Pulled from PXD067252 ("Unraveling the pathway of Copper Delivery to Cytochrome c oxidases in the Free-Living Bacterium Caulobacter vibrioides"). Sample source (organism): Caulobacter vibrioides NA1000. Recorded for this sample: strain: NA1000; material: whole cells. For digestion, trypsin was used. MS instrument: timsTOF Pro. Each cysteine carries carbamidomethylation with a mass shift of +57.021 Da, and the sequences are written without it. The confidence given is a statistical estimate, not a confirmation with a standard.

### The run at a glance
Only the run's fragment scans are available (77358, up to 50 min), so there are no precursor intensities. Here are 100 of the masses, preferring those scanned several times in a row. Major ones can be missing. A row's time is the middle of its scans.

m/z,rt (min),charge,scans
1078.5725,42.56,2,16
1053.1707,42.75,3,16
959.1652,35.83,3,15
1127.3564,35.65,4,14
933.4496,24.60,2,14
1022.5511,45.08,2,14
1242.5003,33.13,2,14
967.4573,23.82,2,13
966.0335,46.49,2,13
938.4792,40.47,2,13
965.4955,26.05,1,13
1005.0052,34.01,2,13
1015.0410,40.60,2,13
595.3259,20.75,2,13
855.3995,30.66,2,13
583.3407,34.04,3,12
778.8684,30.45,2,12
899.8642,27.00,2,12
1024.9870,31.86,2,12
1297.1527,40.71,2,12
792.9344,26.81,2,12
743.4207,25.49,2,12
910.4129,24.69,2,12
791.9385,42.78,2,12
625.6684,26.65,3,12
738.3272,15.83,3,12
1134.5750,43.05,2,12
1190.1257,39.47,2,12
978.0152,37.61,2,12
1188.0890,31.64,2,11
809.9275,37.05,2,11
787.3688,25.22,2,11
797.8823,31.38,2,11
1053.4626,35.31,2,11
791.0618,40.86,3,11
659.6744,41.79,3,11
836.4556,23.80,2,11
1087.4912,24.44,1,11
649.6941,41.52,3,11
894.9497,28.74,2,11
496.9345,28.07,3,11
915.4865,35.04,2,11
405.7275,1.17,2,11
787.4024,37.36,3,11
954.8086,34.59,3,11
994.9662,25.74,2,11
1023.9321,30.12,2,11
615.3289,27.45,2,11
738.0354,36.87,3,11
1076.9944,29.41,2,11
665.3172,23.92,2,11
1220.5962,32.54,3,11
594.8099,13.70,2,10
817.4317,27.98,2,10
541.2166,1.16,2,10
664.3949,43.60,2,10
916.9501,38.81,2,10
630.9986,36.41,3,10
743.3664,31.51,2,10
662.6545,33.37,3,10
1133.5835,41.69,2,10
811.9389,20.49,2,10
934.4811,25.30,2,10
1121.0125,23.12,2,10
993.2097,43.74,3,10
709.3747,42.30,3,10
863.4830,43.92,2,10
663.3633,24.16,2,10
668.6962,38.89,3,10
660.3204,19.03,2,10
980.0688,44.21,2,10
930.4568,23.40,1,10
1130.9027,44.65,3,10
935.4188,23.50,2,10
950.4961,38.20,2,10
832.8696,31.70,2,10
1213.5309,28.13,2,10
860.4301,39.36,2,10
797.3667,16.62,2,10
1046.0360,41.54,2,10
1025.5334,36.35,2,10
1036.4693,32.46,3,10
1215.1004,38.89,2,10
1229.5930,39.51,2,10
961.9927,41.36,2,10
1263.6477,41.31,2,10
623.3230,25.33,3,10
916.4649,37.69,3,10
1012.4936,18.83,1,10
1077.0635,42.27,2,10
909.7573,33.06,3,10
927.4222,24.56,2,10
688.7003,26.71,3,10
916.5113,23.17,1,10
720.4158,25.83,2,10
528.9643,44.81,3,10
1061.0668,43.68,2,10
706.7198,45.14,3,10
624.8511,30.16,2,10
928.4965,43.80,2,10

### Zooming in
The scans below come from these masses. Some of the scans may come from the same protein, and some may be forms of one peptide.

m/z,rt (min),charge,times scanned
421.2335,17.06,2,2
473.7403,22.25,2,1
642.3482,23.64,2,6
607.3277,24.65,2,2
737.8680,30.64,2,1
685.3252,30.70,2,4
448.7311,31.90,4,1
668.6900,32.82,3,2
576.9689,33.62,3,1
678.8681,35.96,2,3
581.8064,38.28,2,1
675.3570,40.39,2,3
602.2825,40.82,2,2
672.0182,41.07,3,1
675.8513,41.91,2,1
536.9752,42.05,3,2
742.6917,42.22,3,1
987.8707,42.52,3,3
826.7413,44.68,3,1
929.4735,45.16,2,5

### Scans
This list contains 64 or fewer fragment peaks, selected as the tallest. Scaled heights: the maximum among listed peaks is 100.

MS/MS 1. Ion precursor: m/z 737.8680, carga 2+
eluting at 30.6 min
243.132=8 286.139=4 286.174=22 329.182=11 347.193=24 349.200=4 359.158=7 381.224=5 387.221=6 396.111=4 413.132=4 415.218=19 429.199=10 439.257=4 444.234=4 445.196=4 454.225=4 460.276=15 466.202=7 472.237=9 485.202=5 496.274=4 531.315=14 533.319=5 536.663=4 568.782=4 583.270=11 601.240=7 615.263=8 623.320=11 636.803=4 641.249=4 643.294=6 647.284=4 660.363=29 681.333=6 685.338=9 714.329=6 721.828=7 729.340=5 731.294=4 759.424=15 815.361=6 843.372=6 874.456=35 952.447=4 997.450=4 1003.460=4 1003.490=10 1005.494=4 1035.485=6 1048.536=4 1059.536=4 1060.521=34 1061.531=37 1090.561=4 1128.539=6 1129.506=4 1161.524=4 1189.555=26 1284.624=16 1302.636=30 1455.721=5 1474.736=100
Ion assignments: -
Match: no confident match

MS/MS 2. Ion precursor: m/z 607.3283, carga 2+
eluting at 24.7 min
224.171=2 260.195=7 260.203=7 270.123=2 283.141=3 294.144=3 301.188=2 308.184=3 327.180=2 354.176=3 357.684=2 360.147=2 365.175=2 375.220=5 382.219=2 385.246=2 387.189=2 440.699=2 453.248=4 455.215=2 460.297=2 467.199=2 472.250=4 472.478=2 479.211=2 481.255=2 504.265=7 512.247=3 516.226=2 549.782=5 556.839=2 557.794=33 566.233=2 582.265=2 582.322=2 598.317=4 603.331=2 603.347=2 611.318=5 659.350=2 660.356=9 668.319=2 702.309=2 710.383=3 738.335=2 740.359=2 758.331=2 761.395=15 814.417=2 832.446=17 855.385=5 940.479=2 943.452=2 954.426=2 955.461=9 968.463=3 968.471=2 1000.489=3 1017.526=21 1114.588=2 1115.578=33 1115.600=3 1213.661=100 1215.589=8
Ion assignments: 557.79 (y11++), 1017.53 (y10), 832.45 (y8), 761.40 (y7), 660.36 (y6), 260.20 (y2), 504.27 (y4), 611.32 (b7), 375.22 (y3), 453.25 (b5), 598.32 (p-H2O++), 283.14 (internal-PGQ), 512.25 (internal-PGQATG), 1000.49 (y10-NH3), 710.38 (b8), 354.18 (internal-PGQA), 1115.60 (y11 isotope), 387.19 (internal-TGVE), 1114.59 (y11), 603.33 (y5), 814.42 (y8-H2O)
Match: VPGQATGVEDLK (99%)
From: Cobalt-zinc-cadmium resistance protein czcA (CCNA_02473, A0A0H3CC70)

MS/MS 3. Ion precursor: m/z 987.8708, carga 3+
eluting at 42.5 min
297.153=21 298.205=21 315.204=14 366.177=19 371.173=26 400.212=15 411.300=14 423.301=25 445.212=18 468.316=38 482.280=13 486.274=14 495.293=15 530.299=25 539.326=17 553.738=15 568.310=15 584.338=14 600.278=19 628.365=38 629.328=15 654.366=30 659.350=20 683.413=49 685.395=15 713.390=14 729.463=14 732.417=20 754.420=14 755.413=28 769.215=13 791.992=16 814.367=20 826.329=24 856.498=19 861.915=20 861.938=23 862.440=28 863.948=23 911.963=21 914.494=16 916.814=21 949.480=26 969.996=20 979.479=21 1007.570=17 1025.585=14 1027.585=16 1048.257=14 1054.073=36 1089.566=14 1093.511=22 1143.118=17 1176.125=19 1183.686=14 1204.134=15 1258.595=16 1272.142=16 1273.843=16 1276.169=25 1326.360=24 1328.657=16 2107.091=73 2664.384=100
Ion assignments: 2664.38 (y26), 2107.09 (y19), 683.41 (b8), 468.32 (b5), 1054.07 (y19++), 862.44 (y15++ isotope), 1276.17 (y25++), 861.94 (y15++), 366.18 (internal-EHV), 1027.59 (b12), 1204.13 (y23++), 729.46 (y6), 411.30 (b4), 1089.57 (y20++)
Match: VVVIGSGATAATLVPNIAGDCEHVTLLQR (90%)
From: Cyclohexanone monooxygenase (CCNA_01410, A0A0H3C9A6)

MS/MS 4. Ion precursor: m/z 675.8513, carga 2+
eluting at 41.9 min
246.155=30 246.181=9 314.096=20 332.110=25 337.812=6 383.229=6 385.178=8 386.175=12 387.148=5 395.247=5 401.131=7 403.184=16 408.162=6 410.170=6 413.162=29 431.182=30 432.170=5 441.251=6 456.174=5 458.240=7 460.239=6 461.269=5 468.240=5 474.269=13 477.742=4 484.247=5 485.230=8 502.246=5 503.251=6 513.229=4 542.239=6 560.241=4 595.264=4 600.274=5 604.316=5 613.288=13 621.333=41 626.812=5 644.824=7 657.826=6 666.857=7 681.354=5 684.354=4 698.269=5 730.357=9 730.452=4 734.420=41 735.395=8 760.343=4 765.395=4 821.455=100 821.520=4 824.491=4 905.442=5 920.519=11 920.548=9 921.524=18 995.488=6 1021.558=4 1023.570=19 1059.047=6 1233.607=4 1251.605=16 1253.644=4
Ion assignments: 821.46 (y7), 621.33 (y5), 734.42 (y6), 246.16 (y2), 431.18 (b4), 413.16 (b4-H2O), 332.11 (internal-N[Deamidated]DT), 314.10 (internal-N[Deamidated]DT-H2O), 403.18 (a4), 1251.61 (y11), 474.27 (y4), 920.52 (y8), 730.36 (b7), 604.32 (y5-NH3), 1021.56 (y9), 1233.61 (y11-H2O)
Match: VN[Deamidated]DTVSLFLDAR (98%)
From: TonB dependent receptor (CCNA_03615, A0A0H3CDK2)

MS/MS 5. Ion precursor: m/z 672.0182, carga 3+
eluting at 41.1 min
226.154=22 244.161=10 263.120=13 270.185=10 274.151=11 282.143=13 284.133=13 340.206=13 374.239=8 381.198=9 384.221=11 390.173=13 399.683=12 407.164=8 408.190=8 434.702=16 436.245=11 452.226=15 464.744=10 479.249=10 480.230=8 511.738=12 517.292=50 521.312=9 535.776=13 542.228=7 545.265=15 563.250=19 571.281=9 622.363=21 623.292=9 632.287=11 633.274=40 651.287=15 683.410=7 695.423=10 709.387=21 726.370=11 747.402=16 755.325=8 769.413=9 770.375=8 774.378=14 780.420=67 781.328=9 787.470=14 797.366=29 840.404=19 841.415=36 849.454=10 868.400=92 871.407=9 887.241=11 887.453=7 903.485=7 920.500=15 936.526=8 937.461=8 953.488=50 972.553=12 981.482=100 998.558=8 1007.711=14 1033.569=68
Ion assignments: 981.48 (b8), 868.40 (b7), 1033.57 (y10), 780.42 (y7), 953.49 (a8), 517.29 (y10++), 633.27 (b5-NH3), 797.37 (b6), 709.39 (y6), 622.36 (y5), 840.40 (a7), 563.25 (b4), 434.70 (b7++), 390.17 (b6-H2O++), 632.29 (b5-H2O), 521.31 (y4), 374.24 (y3), 936.53 (y9)
Match: RDYQSFAIPGVASTFNLK (99%)
From: TonB dependent receptor (CCNA_03615, A0A0H3CDK2)

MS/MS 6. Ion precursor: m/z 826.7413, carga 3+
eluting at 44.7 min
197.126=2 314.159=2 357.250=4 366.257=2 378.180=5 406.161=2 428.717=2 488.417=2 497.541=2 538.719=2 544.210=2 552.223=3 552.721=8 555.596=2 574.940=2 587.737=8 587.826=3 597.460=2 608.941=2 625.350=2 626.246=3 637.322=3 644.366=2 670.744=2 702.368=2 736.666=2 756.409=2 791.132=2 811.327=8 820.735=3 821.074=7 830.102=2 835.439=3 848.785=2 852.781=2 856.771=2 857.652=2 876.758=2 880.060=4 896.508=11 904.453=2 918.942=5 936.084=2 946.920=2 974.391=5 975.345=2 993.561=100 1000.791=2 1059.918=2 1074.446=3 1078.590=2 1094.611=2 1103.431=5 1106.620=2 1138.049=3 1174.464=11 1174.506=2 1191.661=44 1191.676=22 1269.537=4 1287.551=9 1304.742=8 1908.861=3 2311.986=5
Ion assignments: 993.56 (y9), 1191.66 (y11), 1174.46 (b10), 896.51 (y8), 1287.55 (b11), 1304.74 (y12), 811.33 (b7), 821.07 (p-H2O+++ isotope), 974.39 (b8), 1103.43 (b9), 378.18 (b3-H2O), 357.25 (y3), 1269.54 (b11-H2O), 820.74 (p-H2O+++), 637.32 (internal-PPVVED), 587.83 (y11-NH3++), 626.25 (b5), 644.37 (y12-NH3++), 1094.61 (y10)
Match: FTFDDGQYEALPTPPVVEDPLK (90%)
From: Acetyl-coenzyme A carboxylase carboxyl transferase subunit beta (accD, B8H660)

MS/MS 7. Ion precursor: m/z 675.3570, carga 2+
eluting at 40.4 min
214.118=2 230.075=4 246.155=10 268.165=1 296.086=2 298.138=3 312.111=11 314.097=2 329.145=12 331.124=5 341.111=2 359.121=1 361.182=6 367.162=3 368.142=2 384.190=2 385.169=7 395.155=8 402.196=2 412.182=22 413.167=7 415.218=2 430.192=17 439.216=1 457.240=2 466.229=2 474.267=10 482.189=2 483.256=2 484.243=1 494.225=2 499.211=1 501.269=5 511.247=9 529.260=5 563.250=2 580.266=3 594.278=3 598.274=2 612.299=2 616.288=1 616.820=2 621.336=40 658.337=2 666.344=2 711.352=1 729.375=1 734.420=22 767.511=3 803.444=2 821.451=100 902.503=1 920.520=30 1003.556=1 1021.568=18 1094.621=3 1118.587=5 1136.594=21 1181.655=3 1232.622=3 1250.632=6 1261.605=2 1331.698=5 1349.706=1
Against scan 4, this peptide measures about 0.99 Da lighter. Shared peaks include that scan's y2, y4, y5, y6, y7, y8 and y9. Moved by the same mass: scan 4's b4 to 430.19, b7 to 729.38, y11 to 1250.63.
Ion assignments: 821.45 (y7), 621.34 (y5), 920.52 (y8), 734.42 (y6), 412.18 (b4-H2O), 1136.59 (y10), 1021.57 (y9), 430.19 (b4), 329.15 (b3), 246.16 (y2), 474.27 (y4), 511.25 (b5-H2O), 413.17 (b4-NH3), 1250.63 (y11), 361.18 (y3), 529.26 (b5), 331.12 (internal-NDT), 501.27 (a5), 1118.59 (y10-H2O), 230.08 (internal-ND), 1232.62 (y11-H2O), 457.24 (y4-NH3), 803.44 (y7-H2O), 402.20 (a4), 616.82 (y11-H2O++), 214.12 (b2), 666.34 (p-H2O++), 616.29 (b6), 902.50 (y8-H2O), 1349.71 (p), 1003.56 (y9-H2O), 729.38 (b7)
Match: VNDTVSLFLDAR (99%)
From: TonB dependent receptor (CCNA_03615, A0A0H3CDK2)

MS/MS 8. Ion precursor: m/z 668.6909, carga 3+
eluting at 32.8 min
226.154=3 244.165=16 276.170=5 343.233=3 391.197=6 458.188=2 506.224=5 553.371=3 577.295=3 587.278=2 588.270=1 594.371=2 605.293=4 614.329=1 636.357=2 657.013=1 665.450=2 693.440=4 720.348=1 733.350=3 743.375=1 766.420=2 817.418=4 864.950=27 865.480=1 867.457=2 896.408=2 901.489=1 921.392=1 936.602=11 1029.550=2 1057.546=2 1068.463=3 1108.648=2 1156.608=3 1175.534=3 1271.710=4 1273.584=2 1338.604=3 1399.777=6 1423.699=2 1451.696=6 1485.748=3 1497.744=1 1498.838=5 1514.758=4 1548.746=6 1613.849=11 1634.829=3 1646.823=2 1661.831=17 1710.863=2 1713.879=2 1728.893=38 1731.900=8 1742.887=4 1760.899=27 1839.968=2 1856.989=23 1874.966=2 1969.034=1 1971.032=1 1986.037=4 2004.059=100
Ion assignments: 2004.06 (p), 1728.89 (y15), 1760.90 (b15), 864.95 (y15++), 1856.99 (y16), 1661.83 (b14), 244.17 (y2), 936.60 (y8), 1451.70 (b12), 391.20 (b3), 1399.78 (y12), 1548.75 (b13), 1498.84 (y13), 506.22 (b4), 276.17 (b2), 605.29 (b5), 1271.71 (y11), 1742.89 (b15-H2O), 1068.46 (b9), 343.23 (y3), 226.15 (y2-H2O), 733.35 (b6), 1338.60 (b11), 577.30 (a5), 553.37 (y5), 636.36 (y11++), 458.19 (internal-DDVQ), 587.28 (b5-H2O), 896.41 (b7), 1108.65 (y10), 1423.70 (a12), 588.27 (b5-NH3)
Match: FKDDVQYGDNRLPIVPK (99%)
From: TonB dependent receptor (CCNA_03615, A0A0H3CDK2)

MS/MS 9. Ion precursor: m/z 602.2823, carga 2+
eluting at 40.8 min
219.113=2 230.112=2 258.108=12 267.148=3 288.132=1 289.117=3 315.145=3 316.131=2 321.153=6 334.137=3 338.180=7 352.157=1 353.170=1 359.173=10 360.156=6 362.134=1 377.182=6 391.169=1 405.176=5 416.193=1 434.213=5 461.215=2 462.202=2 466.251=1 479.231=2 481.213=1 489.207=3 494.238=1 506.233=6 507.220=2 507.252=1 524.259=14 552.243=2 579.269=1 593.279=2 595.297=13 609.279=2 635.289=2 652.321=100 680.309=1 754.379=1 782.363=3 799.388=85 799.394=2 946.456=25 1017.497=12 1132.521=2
Ion assignments: 652.32 (y5), 799.39 (y6), 946.46 (y7), 524.26 (y3), 595.30 (y4), 1017.50 (y8), 258.11 (b3), 338.18 (y2), 321.15 (y2-NH3), 377.18 (a4), 405.18 (b4), 334.14 (internal-DAF), 782.36 (y6-NH3), 315.15 (internal-GAW), 230.11 (a3), 1132.52 (y9), 552.24 (b5), 219.11 (internal-AF), 635.29 (y5-NH3), 593.28 (p-H2O++), 680.31 (b7)
Match: ADAFFGAWYR (99%)
From: TonB dependent receptor (CCNA_03615, A0A0H3CDK2)

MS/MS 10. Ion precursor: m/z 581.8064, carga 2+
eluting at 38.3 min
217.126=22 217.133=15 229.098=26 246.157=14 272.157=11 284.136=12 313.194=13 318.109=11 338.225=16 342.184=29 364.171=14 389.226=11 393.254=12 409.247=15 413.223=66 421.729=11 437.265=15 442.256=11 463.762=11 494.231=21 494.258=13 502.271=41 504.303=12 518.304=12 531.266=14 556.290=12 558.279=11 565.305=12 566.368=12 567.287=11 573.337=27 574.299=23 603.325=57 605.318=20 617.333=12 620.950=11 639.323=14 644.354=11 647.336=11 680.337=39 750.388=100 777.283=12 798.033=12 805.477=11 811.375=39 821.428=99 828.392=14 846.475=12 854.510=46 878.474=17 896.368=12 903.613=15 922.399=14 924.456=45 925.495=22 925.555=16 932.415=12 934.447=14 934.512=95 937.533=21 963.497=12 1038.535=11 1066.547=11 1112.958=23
Ion assignments: 750.39 (y8), 821.43 (y9), 934.51 (y10), 413.22 (b4), 603.33 (y7), 502.27 (y6), 342.18 (b3), 229.10 (b2), 246.16 (y2)
Match: PMIAFTAAGGAR (99%)
From: Acetyl-coenzyme A carboxylase carboxyl transferase subunit beta (accD, B8H660)

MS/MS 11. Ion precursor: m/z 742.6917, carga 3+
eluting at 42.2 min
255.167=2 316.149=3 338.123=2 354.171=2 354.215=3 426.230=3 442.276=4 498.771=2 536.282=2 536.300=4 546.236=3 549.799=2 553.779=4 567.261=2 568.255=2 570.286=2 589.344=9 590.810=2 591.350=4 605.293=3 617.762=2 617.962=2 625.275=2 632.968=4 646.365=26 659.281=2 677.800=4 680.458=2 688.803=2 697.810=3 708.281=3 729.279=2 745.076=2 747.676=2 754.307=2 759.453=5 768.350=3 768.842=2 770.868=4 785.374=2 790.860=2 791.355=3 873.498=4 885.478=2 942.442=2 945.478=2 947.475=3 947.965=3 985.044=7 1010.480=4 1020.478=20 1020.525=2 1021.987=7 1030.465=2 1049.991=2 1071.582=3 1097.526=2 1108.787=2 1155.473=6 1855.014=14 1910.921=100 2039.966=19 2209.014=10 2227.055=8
Ion assignments: -
Match: not identified

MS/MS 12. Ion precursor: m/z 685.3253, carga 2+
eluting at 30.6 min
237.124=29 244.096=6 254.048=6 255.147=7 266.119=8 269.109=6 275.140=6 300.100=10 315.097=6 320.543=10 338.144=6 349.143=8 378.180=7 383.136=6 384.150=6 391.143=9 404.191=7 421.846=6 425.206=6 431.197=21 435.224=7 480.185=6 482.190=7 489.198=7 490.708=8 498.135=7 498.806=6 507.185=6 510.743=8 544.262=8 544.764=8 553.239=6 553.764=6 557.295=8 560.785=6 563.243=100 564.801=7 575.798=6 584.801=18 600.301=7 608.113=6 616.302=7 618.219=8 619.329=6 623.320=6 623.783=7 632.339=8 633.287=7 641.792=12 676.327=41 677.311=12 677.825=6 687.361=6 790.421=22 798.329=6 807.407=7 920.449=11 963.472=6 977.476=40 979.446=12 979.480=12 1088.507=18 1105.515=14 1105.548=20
Ion assignments: -
Match: no peptide assigned

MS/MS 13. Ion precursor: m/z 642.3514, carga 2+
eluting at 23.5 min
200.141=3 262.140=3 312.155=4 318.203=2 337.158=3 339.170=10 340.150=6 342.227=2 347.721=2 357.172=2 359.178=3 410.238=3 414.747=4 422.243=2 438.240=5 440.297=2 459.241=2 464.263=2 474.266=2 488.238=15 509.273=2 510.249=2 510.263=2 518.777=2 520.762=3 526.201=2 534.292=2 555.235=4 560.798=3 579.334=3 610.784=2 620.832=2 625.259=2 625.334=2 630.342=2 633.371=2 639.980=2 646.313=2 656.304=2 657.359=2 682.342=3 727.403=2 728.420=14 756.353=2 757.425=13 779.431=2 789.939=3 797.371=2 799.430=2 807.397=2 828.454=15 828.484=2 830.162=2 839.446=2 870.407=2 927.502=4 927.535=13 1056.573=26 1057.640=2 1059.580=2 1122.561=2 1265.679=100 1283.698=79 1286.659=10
Ion assignments: 1283.70 (p), 1056.57 (y9), 828.45 (y7), 488.24 (y4), 927.54 (y8), 757.43 (y6), 339.17 (b3-H2O), 340.15 (b3-NH3), 438.24 (b4-H2O), 200.14 (a2), 262.14 (y2), 440.30 (internal-VALR), 779.43 (b7-NH3), 464.26 (y8++), 510.25 (b5-NH3), 509.27 (b5-H2O), 357.17 (b3)
Match: QVEVALRPEDK (99%)
From: Cyclohexanone monooxygenase (CCNA_01410, A0A0H3C9A6)

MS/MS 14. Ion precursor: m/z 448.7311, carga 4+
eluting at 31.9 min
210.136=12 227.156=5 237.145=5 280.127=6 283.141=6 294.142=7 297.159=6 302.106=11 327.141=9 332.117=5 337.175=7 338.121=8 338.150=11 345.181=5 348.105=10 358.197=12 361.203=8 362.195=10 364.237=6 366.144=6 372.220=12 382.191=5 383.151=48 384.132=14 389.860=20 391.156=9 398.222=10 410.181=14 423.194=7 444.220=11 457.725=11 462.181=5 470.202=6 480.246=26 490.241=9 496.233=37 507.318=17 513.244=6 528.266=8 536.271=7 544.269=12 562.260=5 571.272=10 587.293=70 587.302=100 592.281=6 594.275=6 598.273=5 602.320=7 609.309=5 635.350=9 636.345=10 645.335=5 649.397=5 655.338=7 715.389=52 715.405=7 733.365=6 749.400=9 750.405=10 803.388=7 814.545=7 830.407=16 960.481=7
Ion assignments: 587.29 (y4), 715.39 (y5), 383.15 (b3), 496.23 (b4), 830.41 (y6), 358.20 (y5++), 444.22 (y7++), 490.24 (y3), 361.20 (y2), 364.24 (internal-HLL), 592.28 (b5-NH3), 345.18 (b6-NH3++), 609.31 (b5), 382.19 (internal-MHL)
Match: NMHLLPQAGDKPEWR (99%)
From: Cyclohexanone monooxygenase (CCNA_01410, A0A0H3C9A6)

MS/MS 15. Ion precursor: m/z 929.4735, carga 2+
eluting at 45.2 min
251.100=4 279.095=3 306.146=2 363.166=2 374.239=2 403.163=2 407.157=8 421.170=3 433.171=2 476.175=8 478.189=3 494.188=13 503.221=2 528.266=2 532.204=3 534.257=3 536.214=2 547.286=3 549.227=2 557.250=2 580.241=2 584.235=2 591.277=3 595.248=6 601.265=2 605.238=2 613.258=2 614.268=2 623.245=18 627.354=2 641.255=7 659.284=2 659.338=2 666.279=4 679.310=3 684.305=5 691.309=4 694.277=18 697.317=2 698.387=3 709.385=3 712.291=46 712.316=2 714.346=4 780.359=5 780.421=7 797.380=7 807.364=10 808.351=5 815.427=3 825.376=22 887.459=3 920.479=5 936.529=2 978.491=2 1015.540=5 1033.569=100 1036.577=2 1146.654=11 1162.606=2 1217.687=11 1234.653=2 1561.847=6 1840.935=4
Against scan 5, the neutral mass is about 156.10 Da lighter. The peaks in common include scan 5's y3, y6, y7 and y10. Moved by the same mass: scan 5's b4 to 407.16 (b3 here), b6 to 641.26 (b5 here), b7 to 712.29 (b6 here), b8 to 825.38 (b7 here).
Ion assignments: 1033.57 (y10), 712.29 (b6), 825.38 (b7), 623.25 (b5-H2O), 694.28 (b6-H2O), 494.19 (b4), 1217.69 (y12), 1146.65 (y11), 807.36 (b7-H2O), 407.16 (b3), 476.18 (b4-H2O), 641.26 (b5), 780.42 (y7), 797.38 (a7), 1561.85 (y15-H2O), 808.35 (b7-NH3), 251.10 (a2), 709.39 (y6), 279.10 (b2), 306.15 (internal-SFA), 363.17 (internal-QSF), 613.26 (a5), 374.24 (y3)
Match: DYQSFAIPGVASTFNLK (99%)
From: TonB dependent receptor (CCNA_03615, A0A0H3CDK2)

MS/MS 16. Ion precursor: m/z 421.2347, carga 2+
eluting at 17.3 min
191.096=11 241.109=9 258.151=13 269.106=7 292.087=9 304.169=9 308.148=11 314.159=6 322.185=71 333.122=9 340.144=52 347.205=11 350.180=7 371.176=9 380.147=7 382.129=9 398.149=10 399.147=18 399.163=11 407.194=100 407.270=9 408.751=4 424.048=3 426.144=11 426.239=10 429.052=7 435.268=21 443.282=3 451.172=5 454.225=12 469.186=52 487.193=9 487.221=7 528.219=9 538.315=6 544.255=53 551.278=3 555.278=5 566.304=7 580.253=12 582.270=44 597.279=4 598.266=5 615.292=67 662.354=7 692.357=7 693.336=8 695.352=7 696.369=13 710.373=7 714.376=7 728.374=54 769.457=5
Ion assignments: 407.19 (y3), 322.19 (internal-LAH), 615.29 (y5), 728.37 (y6), 544.26 (y4), 340.14 (internal-AHM), 469.19 (internal-AHME), 435.27 (b4), 308.15 (y5++), 398.15 (internal-HME), 566.30 (b5), 695.35 (b6), 538.32 (a5), 598.27 (y5-NH3), 597.28 (y5-H2O)
Match: LLAHMEK (99%)
From: Cyclohexanone monooxygenase (CCNA_01410, A0A0H3C9A6)

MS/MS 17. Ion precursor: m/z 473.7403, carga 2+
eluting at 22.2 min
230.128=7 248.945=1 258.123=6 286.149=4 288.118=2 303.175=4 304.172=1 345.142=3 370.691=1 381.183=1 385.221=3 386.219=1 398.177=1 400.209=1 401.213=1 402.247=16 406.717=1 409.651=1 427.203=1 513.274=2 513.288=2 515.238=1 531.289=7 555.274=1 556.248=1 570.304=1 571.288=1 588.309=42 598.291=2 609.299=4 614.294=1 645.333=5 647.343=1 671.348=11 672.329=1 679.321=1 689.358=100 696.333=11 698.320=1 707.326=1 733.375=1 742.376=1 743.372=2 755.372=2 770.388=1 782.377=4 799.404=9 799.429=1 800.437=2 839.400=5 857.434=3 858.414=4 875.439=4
Ion assignments: 689.36 (y7), 588.31 (y6), 402.25 (y4), 671.35 (y7-H2O), 230.13 (a2), 531.29 (y5), 258.12 (b2), 303.18 (y3), 286.15 (y3-NH3), 875.44 (y8), 858.41 (y8-NH3), 857.43 (y8-H2O), 385.22 (y4-NH3), 513.27 (y5-H2O), 288.12 (internal-TGE), 398.18 (b4-H2O), 571.29 (y6-NH3), 672.33 (y7-NH3), 570.30 (y6-H2O)
Match: AWTGEVGAR (99%)
From: TonB dependent receptor (CCNA_03615, A0A0H3CDK2)

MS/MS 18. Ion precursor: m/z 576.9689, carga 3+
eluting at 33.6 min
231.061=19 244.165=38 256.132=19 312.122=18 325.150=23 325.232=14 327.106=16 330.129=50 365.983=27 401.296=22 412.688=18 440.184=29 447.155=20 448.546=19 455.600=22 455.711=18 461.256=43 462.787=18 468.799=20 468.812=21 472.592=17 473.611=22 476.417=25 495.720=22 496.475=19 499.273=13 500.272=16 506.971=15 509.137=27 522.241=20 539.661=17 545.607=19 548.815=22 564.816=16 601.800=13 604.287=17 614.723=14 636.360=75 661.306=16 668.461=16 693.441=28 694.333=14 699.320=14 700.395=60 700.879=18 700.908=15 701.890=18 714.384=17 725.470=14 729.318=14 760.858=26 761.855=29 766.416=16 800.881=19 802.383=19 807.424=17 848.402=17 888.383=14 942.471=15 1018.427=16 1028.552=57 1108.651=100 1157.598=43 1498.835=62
Relative to scan 8, the neutral mass is about 275.17 Da lighter. Shared peaks include scan 8's y2, y10, y11++ and y13. Shifted by that mass: that scan's b4 to 231.06 (b2 here), b5 to 330.13 (b3 here).
Ion assignments: 1108.65 (y10), 636.36 (y11++), 1498.84 (y13), 700.40 (y12++), 330.13 (b3), 244.17 (y2), 440.18 (b4-H2O), 468.80 (y8++), 231.06 (b2), 312.12 (b3-H2O), 807.42 (y14++)
Match: DDVQYGDNRLPIVPK (99%)
From: TonB dependent receptor (CCNA_03615, A0A0H3CDK2)

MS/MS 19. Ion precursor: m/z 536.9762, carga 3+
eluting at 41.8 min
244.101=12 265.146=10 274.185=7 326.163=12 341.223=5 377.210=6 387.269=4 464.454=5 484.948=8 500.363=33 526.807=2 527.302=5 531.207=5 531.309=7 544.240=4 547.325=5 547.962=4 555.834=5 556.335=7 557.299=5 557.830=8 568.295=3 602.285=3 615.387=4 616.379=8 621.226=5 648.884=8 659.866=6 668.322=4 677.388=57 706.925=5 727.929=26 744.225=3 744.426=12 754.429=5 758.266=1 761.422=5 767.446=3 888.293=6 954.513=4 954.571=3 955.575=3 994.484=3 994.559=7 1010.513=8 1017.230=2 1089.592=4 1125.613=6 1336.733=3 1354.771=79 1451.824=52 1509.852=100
Ion assignments: 1509.85 (y13), 677.39 (y11++), 500.36 (y4), 744.43 (y6), 648.88 (y10++), 484.95 (y12+++), 274.19 (y2), 531.31 (p-NH3+++), 994.56 (b9), 659.87 (b12-NH3++), 547.33 (y9-NH3++), 555.83 (y9++), 615.39 (y5), 387.27 (y3), 568.30 (internal-PIEDI), 955.58 (y8 isotope), 1336.73 (y11-NH3), 954.57 (y8)
Match: VGVGWRPIEDILVR (99%)
From: TonB-dependent outer membrane receptor (CCNA_01695, A0A0H3C771)

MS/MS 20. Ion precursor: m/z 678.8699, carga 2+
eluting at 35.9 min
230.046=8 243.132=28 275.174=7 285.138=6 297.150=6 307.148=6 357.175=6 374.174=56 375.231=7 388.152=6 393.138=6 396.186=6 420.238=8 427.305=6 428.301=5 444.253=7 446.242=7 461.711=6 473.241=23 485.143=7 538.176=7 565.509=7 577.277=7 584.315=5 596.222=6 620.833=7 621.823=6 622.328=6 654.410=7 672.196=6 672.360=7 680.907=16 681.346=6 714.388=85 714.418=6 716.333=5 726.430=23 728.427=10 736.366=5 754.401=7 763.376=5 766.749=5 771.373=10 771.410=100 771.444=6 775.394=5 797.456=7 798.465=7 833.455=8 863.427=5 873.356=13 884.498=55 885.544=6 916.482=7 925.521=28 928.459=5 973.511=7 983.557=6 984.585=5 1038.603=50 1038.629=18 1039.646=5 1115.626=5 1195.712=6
Ion assignments: 771.41 (y7), 714.39 (y6), 374.17 (b3), 884.50 (y8), 243.13 (b2), 473.24 (b4), 375.23 (y3), 622.33 (y11++), 983.56 (y9)
Match: IEMVIGPNQISR (99%)
From: Cobalt-zinc-cadmium resistance protein czcA (CCNA_02473, A0A0H3CC70)

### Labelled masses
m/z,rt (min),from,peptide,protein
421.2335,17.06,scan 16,LLAHMEK,Cyclohexanone monooxygenase (A0A0H3C9A6)
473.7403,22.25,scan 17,AWTGEVGAR,TonB dependent receptor (A0A0H3CDK2)
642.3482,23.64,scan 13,QVEVALRPEDK,Cyclohexanone monooxygenase (A0A0H3C9A6)
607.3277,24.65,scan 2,VPGQATGVEDLK,Cobalt-zinc-cadmium resistance protein czcA (A0A0H3CC70)
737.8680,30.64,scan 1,not assigned,-
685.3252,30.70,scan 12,not assigned,-
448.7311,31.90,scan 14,NMHLLPQAGDKPEWR,Cyclohexanone monooxygenase (A0A0H3C9A6)
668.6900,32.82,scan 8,FKDDVQYGDNRLPIVPK,TonB dependent receptor (A0A0H3CDK2)
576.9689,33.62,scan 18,DDVQYGDNRLPIVPK,TonB dependent receptor (A0A0H3CDK2)
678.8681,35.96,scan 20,IEMVIGPNQISR,Cobalt-zinc-cadmium resistance protein czcA (A0A0H3CC70)
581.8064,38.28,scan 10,PMIAFTAAGGAR,accD
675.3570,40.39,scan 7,VNDTVSLFLDAR,TonB dependent receptor (A0A0H3CDK2)
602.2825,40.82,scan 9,ADAFFGAWYR,TonB dependent receptor (A0A0H3CDK2)
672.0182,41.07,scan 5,RDYQSFAIPGVASTFNLK,TonB dependent receptor (A0A0H3CDK2)
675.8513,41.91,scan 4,VN[Deamidated]DTVSLFLDAR,TonB dependent receptor (A0A0H3CDK2)
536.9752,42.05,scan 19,VGVGWRPIEDILVR,TonB-dependent outer membrane receptor (A0A0H3C771)
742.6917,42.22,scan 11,not assigned,-
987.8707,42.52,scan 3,VVVIGSGATAATLVPNIAGDCEHVTLLQR,Cyclohexanone monooxygenase (A0A0H3C9A6)
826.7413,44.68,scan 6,FTFDDGQYEALPTPPVVEDPLK,accD
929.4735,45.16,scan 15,DYQSFAIPGVASTFNLK,TonB dependent receptor (A0A0H3CDK2)

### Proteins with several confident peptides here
- Scans 2 and 20: 2 peptides of Cobalt-zinc-cadmium resistance protein czcA (CCNA_02473, A0A0H3CC70). These scans cover residues 254-265 and 826-837 of its 1057 residues.
- Scans 3, 13, 14 and 16: 4 peptides of Cyclohexanone monooxygenase (CCNA_01410, A0A0H3C9A6). These scans cover residues 191-219, 418-424, 429-439 and 460-474 of its 499 residues.
- Scans 4, 5, 7, 8, 9, 15, 17 and 18: 7 peptides of TonB dependent receptor (CCNA_03615, A0A0H3CDK2). These scans cover residues 351-360, 417-434, 489-497, 567-583 and 635-646 of its 686 residues.
- Scans 6 and 10: 2 peptides of Acetyl-coenzyme A carboxylase carboxyl transferase subunit beta (accD, B8H660). These scans cover residues 84-105 and 176-187 of its 307 residues.